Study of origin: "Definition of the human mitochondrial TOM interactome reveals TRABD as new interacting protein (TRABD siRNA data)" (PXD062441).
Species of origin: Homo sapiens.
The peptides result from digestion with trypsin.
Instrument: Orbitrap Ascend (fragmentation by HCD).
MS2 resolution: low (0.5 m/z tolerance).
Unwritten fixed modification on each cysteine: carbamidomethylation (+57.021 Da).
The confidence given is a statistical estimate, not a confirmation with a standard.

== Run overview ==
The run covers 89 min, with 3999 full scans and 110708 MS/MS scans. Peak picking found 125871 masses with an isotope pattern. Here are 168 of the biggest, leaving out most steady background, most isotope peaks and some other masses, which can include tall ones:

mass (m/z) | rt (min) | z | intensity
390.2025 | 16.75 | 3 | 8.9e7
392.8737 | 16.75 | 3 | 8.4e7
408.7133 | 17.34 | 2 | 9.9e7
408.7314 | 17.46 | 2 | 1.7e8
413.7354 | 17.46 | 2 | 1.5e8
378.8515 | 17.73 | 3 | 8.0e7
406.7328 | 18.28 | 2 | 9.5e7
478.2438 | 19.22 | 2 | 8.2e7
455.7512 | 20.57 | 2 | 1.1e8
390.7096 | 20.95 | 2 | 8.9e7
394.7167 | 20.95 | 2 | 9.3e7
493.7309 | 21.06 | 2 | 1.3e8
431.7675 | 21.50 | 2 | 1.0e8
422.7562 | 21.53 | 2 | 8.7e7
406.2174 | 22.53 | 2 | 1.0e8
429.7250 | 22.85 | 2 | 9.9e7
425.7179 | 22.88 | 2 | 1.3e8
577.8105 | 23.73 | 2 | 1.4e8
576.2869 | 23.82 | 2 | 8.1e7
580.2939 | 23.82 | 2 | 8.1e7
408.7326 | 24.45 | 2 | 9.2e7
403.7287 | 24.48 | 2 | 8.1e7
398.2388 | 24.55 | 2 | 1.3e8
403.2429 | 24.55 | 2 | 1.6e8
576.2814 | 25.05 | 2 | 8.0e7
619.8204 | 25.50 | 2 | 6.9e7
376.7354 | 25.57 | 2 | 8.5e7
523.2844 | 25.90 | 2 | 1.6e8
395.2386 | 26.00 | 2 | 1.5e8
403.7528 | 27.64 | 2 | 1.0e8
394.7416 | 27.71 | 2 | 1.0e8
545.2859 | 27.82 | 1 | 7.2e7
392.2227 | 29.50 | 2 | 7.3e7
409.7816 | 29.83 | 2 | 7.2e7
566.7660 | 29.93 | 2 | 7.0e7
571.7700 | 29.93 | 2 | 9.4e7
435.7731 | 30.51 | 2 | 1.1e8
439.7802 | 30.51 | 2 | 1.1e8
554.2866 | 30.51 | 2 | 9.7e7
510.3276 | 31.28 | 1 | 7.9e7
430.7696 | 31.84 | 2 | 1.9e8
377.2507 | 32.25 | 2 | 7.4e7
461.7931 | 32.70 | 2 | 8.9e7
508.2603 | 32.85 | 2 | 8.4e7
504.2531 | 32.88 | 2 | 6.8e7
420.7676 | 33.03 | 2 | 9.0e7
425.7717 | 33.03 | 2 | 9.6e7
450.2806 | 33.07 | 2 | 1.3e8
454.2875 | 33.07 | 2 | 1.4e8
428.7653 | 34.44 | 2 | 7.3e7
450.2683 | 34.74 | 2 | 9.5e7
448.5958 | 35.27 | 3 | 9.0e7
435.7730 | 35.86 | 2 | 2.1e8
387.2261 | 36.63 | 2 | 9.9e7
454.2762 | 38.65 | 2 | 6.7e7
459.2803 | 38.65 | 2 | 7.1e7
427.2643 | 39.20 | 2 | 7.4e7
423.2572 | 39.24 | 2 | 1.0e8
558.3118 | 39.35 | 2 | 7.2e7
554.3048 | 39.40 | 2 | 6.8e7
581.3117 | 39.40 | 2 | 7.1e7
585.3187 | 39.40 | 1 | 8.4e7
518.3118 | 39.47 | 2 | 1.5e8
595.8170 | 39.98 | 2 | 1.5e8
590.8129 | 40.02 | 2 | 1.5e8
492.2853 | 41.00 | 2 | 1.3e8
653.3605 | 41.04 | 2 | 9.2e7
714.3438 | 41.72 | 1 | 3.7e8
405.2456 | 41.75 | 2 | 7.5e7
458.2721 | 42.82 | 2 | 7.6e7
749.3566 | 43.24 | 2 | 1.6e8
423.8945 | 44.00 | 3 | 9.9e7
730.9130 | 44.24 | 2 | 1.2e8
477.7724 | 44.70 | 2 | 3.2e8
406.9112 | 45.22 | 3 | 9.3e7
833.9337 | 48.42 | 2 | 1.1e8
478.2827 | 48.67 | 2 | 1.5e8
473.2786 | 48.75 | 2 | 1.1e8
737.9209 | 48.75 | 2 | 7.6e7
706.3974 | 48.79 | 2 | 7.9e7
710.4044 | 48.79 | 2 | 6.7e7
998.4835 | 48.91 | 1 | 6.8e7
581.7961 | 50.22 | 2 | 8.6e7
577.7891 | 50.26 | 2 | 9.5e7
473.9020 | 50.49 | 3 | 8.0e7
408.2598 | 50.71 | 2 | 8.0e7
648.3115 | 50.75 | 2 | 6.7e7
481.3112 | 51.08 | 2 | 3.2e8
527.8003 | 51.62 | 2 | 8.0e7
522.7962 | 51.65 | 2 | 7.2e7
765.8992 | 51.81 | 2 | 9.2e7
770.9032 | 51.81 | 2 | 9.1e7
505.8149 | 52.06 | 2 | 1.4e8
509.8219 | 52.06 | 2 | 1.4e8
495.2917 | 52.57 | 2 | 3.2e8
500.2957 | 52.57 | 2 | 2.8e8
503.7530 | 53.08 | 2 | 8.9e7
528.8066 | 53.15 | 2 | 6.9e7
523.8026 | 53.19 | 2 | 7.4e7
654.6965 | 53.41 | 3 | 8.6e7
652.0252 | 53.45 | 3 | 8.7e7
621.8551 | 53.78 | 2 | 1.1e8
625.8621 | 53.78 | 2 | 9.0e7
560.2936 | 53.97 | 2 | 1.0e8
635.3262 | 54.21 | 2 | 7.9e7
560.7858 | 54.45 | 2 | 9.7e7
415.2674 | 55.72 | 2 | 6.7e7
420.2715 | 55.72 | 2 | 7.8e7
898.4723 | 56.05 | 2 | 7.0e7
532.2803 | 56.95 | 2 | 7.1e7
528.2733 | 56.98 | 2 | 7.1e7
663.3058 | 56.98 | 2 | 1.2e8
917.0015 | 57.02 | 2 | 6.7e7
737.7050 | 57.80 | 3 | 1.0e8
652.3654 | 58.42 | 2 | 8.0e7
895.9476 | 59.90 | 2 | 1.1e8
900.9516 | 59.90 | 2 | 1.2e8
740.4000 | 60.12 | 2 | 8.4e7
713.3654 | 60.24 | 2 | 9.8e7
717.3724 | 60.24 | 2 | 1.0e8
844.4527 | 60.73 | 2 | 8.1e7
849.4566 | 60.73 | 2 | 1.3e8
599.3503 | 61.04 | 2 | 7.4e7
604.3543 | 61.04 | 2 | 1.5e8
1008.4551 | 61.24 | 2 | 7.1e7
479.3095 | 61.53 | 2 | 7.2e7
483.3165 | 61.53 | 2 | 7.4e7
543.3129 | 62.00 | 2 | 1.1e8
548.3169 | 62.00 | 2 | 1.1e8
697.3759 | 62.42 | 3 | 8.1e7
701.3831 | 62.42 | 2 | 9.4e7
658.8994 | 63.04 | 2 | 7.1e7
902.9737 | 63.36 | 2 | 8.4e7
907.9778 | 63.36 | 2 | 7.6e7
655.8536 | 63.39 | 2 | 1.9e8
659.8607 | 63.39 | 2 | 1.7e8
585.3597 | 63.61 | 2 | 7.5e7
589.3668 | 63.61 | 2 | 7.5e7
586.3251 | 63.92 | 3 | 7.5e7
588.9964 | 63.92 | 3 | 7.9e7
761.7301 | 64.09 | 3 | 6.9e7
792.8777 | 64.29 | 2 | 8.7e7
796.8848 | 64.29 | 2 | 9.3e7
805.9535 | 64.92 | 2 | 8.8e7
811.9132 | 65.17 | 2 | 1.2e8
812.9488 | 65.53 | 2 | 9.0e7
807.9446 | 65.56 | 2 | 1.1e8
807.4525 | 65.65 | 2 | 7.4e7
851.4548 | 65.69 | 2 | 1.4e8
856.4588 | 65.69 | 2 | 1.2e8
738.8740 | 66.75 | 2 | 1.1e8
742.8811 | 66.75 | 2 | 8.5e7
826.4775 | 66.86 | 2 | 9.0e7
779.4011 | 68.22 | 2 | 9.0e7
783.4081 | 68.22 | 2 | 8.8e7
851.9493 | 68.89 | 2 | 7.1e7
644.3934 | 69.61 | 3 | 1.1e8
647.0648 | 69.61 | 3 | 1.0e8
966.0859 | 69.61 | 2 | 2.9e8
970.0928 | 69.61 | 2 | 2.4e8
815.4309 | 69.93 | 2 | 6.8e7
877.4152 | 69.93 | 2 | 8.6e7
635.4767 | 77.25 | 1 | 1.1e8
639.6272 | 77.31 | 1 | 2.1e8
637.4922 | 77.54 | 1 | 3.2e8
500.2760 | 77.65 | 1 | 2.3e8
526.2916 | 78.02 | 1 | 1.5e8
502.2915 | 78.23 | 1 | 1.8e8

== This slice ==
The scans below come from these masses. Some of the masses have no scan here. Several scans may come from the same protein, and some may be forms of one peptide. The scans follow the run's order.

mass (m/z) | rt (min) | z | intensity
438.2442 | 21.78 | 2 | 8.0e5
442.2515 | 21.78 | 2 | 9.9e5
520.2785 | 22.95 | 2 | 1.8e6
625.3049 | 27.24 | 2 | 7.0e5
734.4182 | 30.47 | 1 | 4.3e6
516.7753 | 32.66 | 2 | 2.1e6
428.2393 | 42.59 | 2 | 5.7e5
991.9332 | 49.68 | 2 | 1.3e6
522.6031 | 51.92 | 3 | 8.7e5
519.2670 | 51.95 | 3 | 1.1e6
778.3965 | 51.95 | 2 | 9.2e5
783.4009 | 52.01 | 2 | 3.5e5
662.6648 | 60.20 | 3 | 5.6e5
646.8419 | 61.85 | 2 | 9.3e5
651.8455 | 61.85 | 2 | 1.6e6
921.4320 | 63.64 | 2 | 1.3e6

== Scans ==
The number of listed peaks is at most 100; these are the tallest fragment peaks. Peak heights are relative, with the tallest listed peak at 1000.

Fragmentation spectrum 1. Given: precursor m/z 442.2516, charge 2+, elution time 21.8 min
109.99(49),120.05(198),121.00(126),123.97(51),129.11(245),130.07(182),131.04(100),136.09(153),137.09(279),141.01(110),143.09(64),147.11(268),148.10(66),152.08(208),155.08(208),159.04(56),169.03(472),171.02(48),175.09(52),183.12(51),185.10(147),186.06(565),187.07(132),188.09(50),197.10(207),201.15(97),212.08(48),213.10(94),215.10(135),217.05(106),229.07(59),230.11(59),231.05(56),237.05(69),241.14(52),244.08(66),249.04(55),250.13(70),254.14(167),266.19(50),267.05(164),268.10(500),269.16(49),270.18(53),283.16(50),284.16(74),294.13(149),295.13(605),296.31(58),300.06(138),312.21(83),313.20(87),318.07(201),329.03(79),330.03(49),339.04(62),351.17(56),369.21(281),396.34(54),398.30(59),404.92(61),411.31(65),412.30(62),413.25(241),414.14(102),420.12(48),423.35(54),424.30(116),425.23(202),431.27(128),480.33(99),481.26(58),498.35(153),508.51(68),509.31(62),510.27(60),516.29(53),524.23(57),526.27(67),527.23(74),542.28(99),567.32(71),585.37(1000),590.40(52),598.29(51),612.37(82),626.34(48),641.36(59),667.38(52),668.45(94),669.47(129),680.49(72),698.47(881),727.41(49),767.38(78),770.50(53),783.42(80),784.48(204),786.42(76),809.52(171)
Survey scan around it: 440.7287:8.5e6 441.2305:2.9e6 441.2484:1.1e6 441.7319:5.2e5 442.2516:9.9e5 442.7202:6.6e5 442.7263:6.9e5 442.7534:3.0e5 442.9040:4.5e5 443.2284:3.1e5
Annotation: y1 = 155.08, y2 = 268.10, y3 = 369.21, y4 = 498.35, y5 = 585.37, y6 = 698.47, b2 = 186.06, y1-18 = 137.09, y5-18 = 567.32, y6-18 = 680.49, b2-17 = 169.03, b6-18 = 598.29
Likeliest peptide: GQISETLK[Label:13C(6)15N(2)] (99%)
From: Hexokinase-1 (HK1, P19367)

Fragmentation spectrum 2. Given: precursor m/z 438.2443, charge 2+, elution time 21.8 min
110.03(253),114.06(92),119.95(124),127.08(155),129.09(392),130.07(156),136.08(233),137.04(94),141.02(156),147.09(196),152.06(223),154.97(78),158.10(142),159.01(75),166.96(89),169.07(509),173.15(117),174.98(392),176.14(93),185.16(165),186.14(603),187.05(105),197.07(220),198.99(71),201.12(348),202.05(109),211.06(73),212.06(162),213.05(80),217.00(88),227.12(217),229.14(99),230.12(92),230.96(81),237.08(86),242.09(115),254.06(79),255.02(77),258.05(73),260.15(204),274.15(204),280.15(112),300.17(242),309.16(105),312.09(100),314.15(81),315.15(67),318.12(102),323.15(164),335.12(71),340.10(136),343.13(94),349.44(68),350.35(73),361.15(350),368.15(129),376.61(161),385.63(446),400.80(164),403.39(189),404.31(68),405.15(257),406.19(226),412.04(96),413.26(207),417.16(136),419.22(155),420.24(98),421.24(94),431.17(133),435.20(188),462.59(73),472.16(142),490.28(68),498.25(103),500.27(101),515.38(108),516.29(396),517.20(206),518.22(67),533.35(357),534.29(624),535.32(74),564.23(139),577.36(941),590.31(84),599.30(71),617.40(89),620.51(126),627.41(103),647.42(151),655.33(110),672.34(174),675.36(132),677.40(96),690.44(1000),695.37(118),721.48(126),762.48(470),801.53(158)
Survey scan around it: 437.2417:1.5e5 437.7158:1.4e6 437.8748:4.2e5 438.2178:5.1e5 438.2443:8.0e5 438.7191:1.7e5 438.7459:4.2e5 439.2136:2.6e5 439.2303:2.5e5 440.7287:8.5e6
Compared with scan 1, this peptide measures about 8.01 Da lighter. Shared peaks include scan 1's b2. Moved by the same mass: that scan's y1 to 147.09, y2 to 260.15, y3 to 361.15, y4 to 490.28, y5 to 577.36.
Annotation: y1 = 147.09, y2 = 260.15, y3 = 361.15, y4 = 490.28, y5 = 577.36, y6 = 690.44, b2 = 186.14, y1-18 = 129.09, b2-17 = 169.07, b5-17 = 498.25, b6-17 = 599.30, a2 = 158.10
Likeliest peptide: GQISETLK (99%)
From: Hexokinase-1 (HK1, P19367)

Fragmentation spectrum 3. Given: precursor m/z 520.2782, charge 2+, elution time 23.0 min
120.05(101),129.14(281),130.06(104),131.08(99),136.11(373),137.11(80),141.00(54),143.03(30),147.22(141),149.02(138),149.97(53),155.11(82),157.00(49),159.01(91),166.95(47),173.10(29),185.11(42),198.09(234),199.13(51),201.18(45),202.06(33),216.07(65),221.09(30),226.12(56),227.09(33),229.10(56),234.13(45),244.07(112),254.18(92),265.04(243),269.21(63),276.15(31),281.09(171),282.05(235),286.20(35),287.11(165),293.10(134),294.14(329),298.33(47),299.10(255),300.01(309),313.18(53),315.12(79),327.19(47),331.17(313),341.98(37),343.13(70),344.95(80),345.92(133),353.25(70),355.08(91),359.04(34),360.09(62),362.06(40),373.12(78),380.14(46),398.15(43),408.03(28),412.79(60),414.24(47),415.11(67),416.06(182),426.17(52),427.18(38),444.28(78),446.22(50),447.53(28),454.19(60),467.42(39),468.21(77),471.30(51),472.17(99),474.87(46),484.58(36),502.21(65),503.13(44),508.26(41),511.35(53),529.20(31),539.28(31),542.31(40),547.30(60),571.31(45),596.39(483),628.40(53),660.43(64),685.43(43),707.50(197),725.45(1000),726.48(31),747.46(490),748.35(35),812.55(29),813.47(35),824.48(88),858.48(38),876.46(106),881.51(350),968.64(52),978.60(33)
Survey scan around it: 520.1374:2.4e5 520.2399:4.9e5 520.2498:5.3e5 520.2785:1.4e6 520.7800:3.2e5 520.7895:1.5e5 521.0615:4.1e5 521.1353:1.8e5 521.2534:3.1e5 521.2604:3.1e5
Annotation: y1 = 155.11, y2 = 254.18, y3 = 353.25, y4 = 468.21, y5 = 539.28, y6 = 596.39, y6(2+) = 299.10, y7 = 725.45, y8 = 824.48, y9 = 881.51, y10 = 968.64, b2 = 159.01, b3 = 216.07, b4 = 315.12, b5 = 444.28, y7-18 = 707.50, b2-18 = 141.00, b3-18 = 198.09, b5-18 = 426.17, a4 = 287.11, y7 M+1 = 726.48
Likeliest peptide: ASGVEGADVVK[Label:13C(6)15N(2)] (99%)
From: Hexokinase-1 (HK1, P19367)

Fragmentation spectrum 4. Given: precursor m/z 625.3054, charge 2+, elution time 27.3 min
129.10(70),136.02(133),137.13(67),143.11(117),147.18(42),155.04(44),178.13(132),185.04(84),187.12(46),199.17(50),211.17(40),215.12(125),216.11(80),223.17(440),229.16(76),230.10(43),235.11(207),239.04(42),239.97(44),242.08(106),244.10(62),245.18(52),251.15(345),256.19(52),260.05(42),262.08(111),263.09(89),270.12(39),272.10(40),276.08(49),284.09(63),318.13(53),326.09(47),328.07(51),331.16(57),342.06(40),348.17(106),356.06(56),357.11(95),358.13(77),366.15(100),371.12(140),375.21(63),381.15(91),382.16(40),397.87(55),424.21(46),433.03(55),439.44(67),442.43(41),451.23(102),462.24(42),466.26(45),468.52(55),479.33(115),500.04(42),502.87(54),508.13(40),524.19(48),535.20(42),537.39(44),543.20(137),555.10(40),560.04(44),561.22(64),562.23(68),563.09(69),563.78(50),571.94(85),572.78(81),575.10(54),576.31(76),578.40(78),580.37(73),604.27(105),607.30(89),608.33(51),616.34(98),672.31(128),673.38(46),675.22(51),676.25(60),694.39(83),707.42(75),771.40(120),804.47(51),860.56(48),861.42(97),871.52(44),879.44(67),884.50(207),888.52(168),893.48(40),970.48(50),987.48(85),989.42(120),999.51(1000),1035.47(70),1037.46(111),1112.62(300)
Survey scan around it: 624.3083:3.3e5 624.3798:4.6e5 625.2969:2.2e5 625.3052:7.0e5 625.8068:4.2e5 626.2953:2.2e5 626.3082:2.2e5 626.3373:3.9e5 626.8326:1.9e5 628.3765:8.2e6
Annotation: y1 = 185.04, y2 = 242.08, y3 = 371.12, y5 = 543.20, y6 = 672.31, y7 = 771.40, y8 = 884.50, y9 = 999.51, y10 = 1112.62, b2 = 251.15, b3 = 366.15, b4 = 479.33, b5 = 578.40, b6 = 707.42, b8 = 879.44, b3-18 = 348.17, b8-18 = 861.42, a2 = 223.17, a4 = 451.23, prec-18(2+) = 616.34, y6 M+1 = 673.38
Likeliest peptide: HIDLVEGDEGR[Label:13C(6)15N(4)] (99%)
From: Hexokinase-1 (HK1, P19367)

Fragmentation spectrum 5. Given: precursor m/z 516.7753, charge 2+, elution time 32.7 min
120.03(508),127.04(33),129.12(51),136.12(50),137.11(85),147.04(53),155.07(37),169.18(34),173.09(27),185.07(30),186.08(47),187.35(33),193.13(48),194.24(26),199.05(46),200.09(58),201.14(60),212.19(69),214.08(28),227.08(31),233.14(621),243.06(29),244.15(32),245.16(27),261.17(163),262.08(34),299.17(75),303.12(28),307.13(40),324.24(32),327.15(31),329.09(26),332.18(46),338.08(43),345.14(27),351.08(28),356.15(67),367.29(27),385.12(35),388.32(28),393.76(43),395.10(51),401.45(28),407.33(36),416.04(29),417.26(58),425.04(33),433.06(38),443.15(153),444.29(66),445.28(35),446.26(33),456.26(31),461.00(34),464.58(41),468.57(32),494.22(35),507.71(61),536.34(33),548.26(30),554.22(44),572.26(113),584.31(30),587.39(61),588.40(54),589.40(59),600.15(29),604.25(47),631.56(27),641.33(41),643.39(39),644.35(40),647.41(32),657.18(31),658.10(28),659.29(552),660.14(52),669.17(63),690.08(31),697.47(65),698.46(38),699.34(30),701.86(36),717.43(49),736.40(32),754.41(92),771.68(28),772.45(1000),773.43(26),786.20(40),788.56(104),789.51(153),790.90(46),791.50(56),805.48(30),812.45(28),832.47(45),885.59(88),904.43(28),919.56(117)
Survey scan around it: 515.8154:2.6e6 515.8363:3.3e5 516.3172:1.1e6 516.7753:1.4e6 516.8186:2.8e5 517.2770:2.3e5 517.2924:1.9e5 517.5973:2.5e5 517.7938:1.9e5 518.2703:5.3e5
Annotation: y1 = 155.07, y2 = 212.19, y3 = 299.17, y5 = 443.15, y6 = 572.26, y7 = 659.29, y8 = 772.45, y9 = 885.59, b2 = 261.17, y1-18 = 137.11, y6-18 = 554.22, y7-18 = 641.33, y8-18 = 754.41, a2 = 233.14, y7 M+1 = 660.14, y8 M+1 = 773.43
Likeliest peptide: FLLSESGSGK[Label:13C(6)15N(2)] (99%)
From: Hexokinase-1 (HK1, P19367)

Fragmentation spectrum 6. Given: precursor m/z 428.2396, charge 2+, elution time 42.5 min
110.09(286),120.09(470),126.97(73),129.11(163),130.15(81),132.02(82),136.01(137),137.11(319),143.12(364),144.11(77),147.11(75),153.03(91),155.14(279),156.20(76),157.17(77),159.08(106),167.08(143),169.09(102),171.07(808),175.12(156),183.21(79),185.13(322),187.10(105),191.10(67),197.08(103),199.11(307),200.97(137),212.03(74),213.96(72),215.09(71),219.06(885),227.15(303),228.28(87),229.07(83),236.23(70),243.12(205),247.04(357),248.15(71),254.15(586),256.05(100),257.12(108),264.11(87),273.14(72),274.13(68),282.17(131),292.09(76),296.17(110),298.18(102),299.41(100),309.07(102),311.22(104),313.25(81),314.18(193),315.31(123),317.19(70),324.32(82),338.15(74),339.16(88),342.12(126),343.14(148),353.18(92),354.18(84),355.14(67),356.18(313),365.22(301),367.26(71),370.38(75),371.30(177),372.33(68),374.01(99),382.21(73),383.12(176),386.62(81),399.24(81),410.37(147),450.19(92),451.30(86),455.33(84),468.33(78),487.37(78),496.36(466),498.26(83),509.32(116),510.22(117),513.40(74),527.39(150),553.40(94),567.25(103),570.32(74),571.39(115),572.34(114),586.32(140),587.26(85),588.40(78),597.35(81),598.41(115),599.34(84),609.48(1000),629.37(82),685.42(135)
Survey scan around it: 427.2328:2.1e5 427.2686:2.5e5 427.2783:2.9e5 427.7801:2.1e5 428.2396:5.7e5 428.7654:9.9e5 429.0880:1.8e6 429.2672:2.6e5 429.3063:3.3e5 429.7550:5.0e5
Annotation: y1 = 155.14, y2 = 254.15, y4 = 496.36, y5 = 609.48, b2 = 247.04, y1-18 = 137.11, y2-18 = 236.23, b3-18 = 342.12, a2 = 219.06
Likeliest peptide: DMLLEVK[Label:13C(6)15N(2)] (99%)
From: Hexokinase-1 (HK1, P19367)

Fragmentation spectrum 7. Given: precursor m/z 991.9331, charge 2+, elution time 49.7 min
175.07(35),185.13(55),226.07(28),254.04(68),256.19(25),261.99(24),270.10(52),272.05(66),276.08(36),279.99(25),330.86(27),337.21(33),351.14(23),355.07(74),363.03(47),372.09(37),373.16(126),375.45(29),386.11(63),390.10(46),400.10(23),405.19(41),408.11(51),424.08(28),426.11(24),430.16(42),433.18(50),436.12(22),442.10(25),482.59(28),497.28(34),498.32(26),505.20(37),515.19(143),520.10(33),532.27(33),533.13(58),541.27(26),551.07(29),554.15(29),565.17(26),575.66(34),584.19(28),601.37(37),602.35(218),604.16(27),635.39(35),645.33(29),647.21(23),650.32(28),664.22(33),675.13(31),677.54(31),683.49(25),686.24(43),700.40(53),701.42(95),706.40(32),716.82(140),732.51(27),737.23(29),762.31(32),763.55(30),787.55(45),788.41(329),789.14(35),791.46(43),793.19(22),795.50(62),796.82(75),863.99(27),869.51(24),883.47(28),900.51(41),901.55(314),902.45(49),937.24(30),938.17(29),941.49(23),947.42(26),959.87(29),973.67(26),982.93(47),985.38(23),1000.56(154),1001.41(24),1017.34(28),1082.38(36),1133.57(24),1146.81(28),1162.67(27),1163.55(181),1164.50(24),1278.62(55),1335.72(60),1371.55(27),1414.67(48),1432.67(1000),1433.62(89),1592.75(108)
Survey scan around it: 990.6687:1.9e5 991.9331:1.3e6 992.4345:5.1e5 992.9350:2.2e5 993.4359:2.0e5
Annotation: y3 = 386.11, y4 = 515.19, y5 = 602.35, y6 = 701.42, y7 = 788.41, y8 = 901.55, y9 = 1000.56, y10 = 1163.55, y11 = 1278.62, y12 = 1335.72, y13 = 1432.67, y13(2+) = 716.82, y14 = 1592.75, b5 = 551.07, b10 = 1082.38, y4-18 = 497.28, y5-18 = 584.19, y8-18 = 883.47, y13-18 = 1414.67, b4-18 = 373.16, b5-18 = 533.13, a2 = 175.07, y8 M+1 = 902.45, y9 M+1 = 1001.41, y10 M+1 = 1164.50, y13 M+1 = 1433.62
Likeliest peptide: DSSTCPGDYVLSVSENSR[Label:13C(6)15N(4)] (99%)
From: Crk-like protein (CRKL, P46109)

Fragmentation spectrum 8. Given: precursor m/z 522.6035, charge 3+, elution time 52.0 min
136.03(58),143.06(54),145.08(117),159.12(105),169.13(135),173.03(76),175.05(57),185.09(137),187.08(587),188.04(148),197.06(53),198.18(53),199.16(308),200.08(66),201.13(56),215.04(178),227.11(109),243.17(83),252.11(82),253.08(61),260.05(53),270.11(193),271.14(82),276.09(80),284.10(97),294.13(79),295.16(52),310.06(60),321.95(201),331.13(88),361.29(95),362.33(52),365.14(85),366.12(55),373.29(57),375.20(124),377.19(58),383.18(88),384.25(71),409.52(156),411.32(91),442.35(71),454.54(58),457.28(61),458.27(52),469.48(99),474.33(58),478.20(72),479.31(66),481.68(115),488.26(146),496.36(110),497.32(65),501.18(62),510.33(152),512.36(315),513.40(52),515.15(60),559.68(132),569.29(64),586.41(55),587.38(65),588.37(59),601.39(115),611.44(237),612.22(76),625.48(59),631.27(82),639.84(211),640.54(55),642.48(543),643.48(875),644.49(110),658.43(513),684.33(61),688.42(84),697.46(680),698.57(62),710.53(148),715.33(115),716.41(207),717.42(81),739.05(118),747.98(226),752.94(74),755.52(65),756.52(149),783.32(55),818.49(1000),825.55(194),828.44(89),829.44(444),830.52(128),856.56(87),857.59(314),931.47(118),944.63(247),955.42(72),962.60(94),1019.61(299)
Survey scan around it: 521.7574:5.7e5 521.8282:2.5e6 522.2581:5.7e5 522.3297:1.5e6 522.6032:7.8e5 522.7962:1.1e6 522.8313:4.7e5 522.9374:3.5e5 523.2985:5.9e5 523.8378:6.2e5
Annotation: y1 = 185.09, y3 = 411.32, y4 = 512.36, y5 = 611.44, y6 = 710.53, y7 = 825.55, y8 = 962.60, y8(2+) = 481.68, y9 = 1019.61, y9(2+) = 510.33, y11(2+) = 639.84, y12(2+) = 697.46, y13(2+) = 747.98, b2 = 173.03, b9 = 955.42, b9(2+) = 478.20, b3-18 = 270.11, a2 = 145.08, a3 = 260.05, y4 M+1 = 513.40
Likeliest peptide: ATDCVGHDVVTLLR[Label:13C(6)15N(4)] (99%)
From: Hexokinase-1 (HK1, P19367)

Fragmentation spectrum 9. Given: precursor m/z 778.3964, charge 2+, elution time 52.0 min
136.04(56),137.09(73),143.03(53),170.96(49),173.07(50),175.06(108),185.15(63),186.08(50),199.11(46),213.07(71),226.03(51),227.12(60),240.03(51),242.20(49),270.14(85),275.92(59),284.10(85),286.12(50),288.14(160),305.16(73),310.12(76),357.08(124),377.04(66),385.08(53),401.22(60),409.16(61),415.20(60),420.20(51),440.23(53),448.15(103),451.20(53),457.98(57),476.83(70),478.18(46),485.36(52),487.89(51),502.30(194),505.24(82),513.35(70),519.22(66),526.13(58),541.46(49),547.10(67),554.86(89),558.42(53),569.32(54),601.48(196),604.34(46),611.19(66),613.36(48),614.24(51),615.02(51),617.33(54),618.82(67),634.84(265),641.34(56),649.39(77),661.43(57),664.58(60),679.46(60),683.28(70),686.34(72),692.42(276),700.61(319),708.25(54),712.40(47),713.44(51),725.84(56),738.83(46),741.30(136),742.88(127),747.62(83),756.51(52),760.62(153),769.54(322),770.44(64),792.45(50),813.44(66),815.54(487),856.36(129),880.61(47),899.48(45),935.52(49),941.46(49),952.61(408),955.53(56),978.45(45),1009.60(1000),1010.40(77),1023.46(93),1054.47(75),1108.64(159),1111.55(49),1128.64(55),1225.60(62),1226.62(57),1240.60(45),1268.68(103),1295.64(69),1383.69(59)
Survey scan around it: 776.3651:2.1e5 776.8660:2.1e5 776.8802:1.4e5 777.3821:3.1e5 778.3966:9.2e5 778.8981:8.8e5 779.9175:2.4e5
Against scan 8, this peptide measures about 10.01 Da lighter. Recurring here: scan 8's b2 and b9. Moved by the same mass: that scan's y1 to 175.06, y3 to 401.22, y4 to 502.30, y5 to 601.48, y6 to 700.61.
Annotation: y1 = 175.06, y3 = 401.22, y4 = 502.30, y5 = 601.48, y6 = 700.61, y7 = 815.54, y8 = 952.61, y8(2+) = 476.83, y9 = 1009.60, y9(2+) = 505.24, y10 = 1108.64, y10(2+) = 554.86, y11 = 1268.68, y12 = 1383.69, y12(2+) = 692.42, y13(2+) = 742.88, b2 = 173.07, b4 = 448.15, b6 = 604.34, b7 = 741.30, b8 = 856.36, b9 = 955.53, b10 = 1054.47, y4-17 = 485.36, y8-17 = 935.52, b3-18 = 270.14, a4 = 420.20, a5 = 519.22, a12 = 1240.60, b3 or y2 = 288.14, y11(2+) or b12(2+) = 634.84, prec-18(2+) = 769.54, y9 M+1 = 1010.40
Likeliest peptide: ATDCVGHDVVTLLR (99%)
From: Hexokinase-1 (HK1, P19367)

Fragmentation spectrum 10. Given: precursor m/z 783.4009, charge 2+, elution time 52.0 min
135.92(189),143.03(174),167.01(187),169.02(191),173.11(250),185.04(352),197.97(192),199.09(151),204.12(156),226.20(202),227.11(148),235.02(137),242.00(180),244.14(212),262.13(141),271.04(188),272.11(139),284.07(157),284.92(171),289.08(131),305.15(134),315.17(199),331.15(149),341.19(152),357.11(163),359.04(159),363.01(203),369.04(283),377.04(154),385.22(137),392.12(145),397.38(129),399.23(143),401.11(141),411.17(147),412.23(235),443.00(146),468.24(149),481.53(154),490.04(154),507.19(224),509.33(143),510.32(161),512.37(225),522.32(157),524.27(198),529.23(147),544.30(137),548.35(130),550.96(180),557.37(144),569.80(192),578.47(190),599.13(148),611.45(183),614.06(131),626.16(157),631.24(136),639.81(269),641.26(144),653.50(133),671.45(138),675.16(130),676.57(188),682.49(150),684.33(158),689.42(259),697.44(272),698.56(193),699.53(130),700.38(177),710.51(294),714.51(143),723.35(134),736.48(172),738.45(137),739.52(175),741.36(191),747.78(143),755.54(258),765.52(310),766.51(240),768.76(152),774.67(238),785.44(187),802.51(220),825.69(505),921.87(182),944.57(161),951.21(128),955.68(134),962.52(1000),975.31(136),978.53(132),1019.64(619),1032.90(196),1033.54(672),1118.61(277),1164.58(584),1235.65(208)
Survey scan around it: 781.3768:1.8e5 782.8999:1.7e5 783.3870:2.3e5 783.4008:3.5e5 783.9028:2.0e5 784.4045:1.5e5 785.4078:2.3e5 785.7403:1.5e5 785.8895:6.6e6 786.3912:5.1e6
Same neutral mass as scan 8, in a different charge state and at about the same time. The peaks in common include that scan's y4, y5, y6, y7, y8, y9, y9(2+) and y12(2+).
Annotation: y1 = 185.04, y3 = 411.17, y4 = 512.37, y5 = 611.45, y6 = 710.51, y7 = 825.69, y8 = 962.52, y9 = 1019.64, y9(2+) = 510.32, y10 = 1118.61, y12(2+) = 697.44, b2 = 173.11, b7 = 741.36, y8-18 = 944.57, b5-18 = 529.23, b7-18 = 723.35, prec-18(2+) = 774.67
Likeliest peptide: ATDCVGHDVVTLLR[Label:13C(6)15N(4)] (99%)
From: Hexokinase-1 (HK1, P19367)

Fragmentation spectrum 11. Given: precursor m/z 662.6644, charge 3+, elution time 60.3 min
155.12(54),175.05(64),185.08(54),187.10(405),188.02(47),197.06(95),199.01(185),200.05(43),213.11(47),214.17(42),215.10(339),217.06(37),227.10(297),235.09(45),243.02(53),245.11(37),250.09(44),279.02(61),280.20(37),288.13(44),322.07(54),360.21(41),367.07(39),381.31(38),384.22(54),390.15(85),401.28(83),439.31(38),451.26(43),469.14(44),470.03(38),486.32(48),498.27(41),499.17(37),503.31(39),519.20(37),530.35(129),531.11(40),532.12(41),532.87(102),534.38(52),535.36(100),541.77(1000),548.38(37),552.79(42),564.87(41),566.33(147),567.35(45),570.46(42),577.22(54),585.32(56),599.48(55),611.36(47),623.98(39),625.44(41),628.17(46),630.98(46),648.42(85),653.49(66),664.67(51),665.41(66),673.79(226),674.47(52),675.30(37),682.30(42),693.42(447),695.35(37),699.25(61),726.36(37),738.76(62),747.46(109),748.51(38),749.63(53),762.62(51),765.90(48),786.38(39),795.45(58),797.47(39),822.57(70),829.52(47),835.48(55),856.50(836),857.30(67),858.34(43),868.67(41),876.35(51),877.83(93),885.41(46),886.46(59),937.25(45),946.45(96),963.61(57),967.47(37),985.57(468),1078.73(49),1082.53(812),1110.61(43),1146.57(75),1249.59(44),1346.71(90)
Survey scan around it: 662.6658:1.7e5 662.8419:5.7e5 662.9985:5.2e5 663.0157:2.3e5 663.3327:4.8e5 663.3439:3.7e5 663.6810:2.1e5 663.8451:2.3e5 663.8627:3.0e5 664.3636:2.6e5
Annotation: y1 = 155.12, y4 = 535.36, y5 = 648.42, y8 = 963.61, y11 = 1249.59, y11(2+) = 625.44, y12 = 1346.71, y12(2+) = 673.79, y13(2+) = 747.46, y15(2+) = 886.46, b2 = 215.10, y8-17 = 946.45, b2-18 = 197.06, a2 = 187.10, y15-18(2+) or y15-17(2+) = 877.83
Likeliest peptide: TLYDFPGNDAEDLPFK[Label:13C(6)15N(2)]K[Label:13C(6)15N(2)] (99%)
From: Crk-like protein (CRKL, P46109)

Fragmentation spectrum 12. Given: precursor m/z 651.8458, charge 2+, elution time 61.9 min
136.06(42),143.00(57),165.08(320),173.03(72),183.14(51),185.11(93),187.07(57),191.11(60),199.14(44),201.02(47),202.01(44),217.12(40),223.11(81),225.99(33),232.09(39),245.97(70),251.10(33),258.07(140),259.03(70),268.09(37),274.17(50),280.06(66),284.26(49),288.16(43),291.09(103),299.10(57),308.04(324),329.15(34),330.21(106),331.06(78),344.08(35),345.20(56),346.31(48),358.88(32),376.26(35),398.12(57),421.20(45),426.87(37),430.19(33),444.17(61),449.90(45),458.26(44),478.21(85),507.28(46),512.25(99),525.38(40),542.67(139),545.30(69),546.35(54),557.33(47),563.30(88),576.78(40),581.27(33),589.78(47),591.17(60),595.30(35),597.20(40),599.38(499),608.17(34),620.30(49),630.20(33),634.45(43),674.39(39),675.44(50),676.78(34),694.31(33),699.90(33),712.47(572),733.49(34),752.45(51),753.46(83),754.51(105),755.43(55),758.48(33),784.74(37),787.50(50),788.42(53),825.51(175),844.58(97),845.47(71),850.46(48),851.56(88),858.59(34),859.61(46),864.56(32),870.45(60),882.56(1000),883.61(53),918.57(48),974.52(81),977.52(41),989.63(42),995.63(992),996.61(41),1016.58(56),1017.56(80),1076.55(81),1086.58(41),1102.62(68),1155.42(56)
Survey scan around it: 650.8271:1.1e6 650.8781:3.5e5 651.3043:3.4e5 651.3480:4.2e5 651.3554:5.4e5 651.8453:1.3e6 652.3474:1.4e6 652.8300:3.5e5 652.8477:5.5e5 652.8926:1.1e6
Annotation: y1 = 185.11, y2 = 299.10, y4 = 512.25, y5 = 599.38, y6 = 712.47, y7 = 825.51, y8 = 882.56, y9 = 995.63, b2 = 308.04, b3 = 421.20, b4 = 478.21, y8-18 = 864.56, a2 = 280.06, a5 = 563.30, b2-17 or y5-18(2+) = 291.09, y8 M+1 = 883.61, y9 M+1 = 996.61
Likeliest peptide: FCLGLLSNVNR[Label:13C(6)15N(4)] (99%)
From: Mothers against decapentaplegic homolog 5 (SMAD5, Q99717) (or a close relative)

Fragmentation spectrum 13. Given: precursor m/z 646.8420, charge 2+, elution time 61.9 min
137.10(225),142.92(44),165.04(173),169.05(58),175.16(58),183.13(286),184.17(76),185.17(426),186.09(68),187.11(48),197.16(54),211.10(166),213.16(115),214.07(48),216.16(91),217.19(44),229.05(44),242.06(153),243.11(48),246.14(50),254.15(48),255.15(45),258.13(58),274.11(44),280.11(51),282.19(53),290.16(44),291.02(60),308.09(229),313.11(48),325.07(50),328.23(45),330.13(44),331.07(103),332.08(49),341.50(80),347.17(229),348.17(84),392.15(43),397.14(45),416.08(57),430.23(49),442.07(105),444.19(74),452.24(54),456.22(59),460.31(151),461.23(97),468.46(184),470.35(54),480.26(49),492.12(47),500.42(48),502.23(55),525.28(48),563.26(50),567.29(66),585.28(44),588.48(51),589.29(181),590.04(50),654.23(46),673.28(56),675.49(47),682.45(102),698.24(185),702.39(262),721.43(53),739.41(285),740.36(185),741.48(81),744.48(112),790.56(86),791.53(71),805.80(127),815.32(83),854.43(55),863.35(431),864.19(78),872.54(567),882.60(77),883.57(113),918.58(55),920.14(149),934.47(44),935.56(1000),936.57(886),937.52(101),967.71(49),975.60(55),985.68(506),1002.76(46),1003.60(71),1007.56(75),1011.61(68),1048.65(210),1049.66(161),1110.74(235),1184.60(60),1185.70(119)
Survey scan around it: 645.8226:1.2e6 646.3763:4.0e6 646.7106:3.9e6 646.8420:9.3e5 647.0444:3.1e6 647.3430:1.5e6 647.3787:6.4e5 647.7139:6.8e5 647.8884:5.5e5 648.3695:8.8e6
Relative to scan 12, the neutral mass is about 10.01 Da lighter. Shared peaks include that scan's b2. Shifted by that mass: scan 12's y1 to 175.16, y4 to 502.23, y5 to 589.29, y6 to 702.39, y8 to 872.54.
Annotation: y1 = 175.16, y4 = 502.23, y5 = 589.29, y6 = 702.39, y8 = 872.54, y9 = 985.68, b2 = 308.09, y8-18 = 854.43, b2-18 = 290.16, b4-18 = 460.31, a2 = 280.11, a5 = 563.26
Likeliest peptide: FCLGLLSNVNR (90%)
From: Mothers against decapentaplegic homolog 5 (SMAD5, Q99717) (or a close relative)

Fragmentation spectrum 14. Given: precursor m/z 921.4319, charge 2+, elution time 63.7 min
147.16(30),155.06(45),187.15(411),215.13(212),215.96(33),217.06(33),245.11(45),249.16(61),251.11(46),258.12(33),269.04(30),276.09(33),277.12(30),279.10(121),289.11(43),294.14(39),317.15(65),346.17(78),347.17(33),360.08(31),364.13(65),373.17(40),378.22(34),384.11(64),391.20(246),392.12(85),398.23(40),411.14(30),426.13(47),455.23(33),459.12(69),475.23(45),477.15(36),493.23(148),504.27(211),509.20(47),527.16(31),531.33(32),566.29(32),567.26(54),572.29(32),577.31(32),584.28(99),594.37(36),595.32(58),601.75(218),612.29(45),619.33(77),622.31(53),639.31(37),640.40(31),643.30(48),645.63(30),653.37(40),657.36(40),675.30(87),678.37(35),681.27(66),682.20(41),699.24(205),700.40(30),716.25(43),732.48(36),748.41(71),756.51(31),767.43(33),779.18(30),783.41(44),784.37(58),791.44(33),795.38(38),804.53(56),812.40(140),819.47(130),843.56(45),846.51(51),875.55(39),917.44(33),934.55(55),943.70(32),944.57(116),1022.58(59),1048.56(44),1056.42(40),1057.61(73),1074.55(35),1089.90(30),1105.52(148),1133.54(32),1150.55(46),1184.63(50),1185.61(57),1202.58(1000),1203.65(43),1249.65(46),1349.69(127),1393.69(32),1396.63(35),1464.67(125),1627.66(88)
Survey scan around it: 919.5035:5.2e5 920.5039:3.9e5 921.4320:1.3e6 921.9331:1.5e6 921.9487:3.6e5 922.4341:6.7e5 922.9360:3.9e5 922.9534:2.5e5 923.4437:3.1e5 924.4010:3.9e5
Against scan 11, the neutral mass is about 144.12 Da lighter. Shared peaks include that scan's b2. Shifted by that mass: that scan's y4 to 391.20 (y3 here), y5 to 504.27 (y4 here), y8 to 819.47 (y7 here), y11 to 1105.52 (y10 here), y12 to 1202.58 (y11 here).
Annotation: y1 = 147.16, y2 = 294.14, y3 = 391.20, y4 = 504.27, y5 = 619.33, y6 = 748.41, y7 = 819.47, y8 = 934.55, y9 = 1048.56, y10 = 1105.52, y11 = 1202.58, y11(2+) = 601.75, y12 = 1349.69, y12(2+) = 675.30, y13 = 1464.67, y14 = 1627.66, b2 = 215.13, b3 = 378.22, b4 = 493.23, y8-17 = 917.44, y11-18 = 1184.63, y11-17 = 1185.61, b4-18 = 475.23, b5-18 = 622.31, a2 = 187.15, a5 = 612.29, y3 M+1 = 392.12, y11 M+1 = 1203.65
Likeliest peptide: TLYDFPGNDAEDLPFK (99%)
From: Crk-like protein (CRKL, P46109)

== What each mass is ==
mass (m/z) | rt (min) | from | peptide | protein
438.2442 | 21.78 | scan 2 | GQISETLK | HK1
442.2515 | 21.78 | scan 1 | GQISETLK[Label:13C(6)15N(2)] | HK1
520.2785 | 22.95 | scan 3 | ASGVEGADVVK[Label:13C(6)15N(2)] | HK1
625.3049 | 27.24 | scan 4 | HIDLVEGDEGR[Label:13C(6)15N(4)] | HK1
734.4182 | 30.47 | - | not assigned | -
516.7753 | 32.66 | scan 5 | FLLSESGSGK[Label:13C(6)15N(2)] | HK1
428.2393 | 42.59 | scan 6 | DMLLEVK[Label:13C(6)15N(2)] | HK1
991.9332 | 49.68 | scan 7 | DSSTCPGDYVLSVSENSR[Label:13C(6)15N(4)] | CRKL
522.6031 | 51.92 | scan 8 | ATDCVGHDVVTLLR[Label:13C(6)15N(4)] | HK1
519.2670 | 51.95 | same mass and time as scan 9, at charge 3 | ATDCVGHDVVTLLR | HK1
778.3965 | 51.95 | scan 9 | ATDCVGHDVVTLLR | HK1
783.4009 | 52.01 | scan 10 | ATDCVGHDVVTLLR[Label:13C(6)15N(4)] | HK1
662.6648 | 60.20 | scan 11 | TLYDFPGNDAEDLPFK[Label:13C(6)15N(2)]K[Label:13C(6)15N(2)] | CRKL
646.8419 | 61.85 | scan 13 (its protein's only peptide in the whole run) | FCLGLLSNVNR | SMAD5 (or a close relative) (rests on one peptide)
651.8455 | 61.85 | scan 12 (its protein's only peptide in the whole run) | FCLGLLSNVNR[Label:13C(6)15N(4)] | SMAD5 (or a close relative) (rests on one peptide)
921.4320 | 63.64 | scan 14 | TLYDFPGNDAEDLPFK | CRKL

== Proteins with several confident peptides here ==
- Scans 1, 2, 3, 4, 5, 6, 8, 9 and 10: 6 peptides of Hexokinase-1 (HK1, P19367). These scans cover residues 177-187, 244-254, 442-451, 482-488, 625-638 and 770-777 of its 917 residues.
- Scans 7, 11 and 14: 3 peptides of Crk-like protein (CRKL, P46109). These scans cover residues 40-57 and 130-146 of its 303 residues.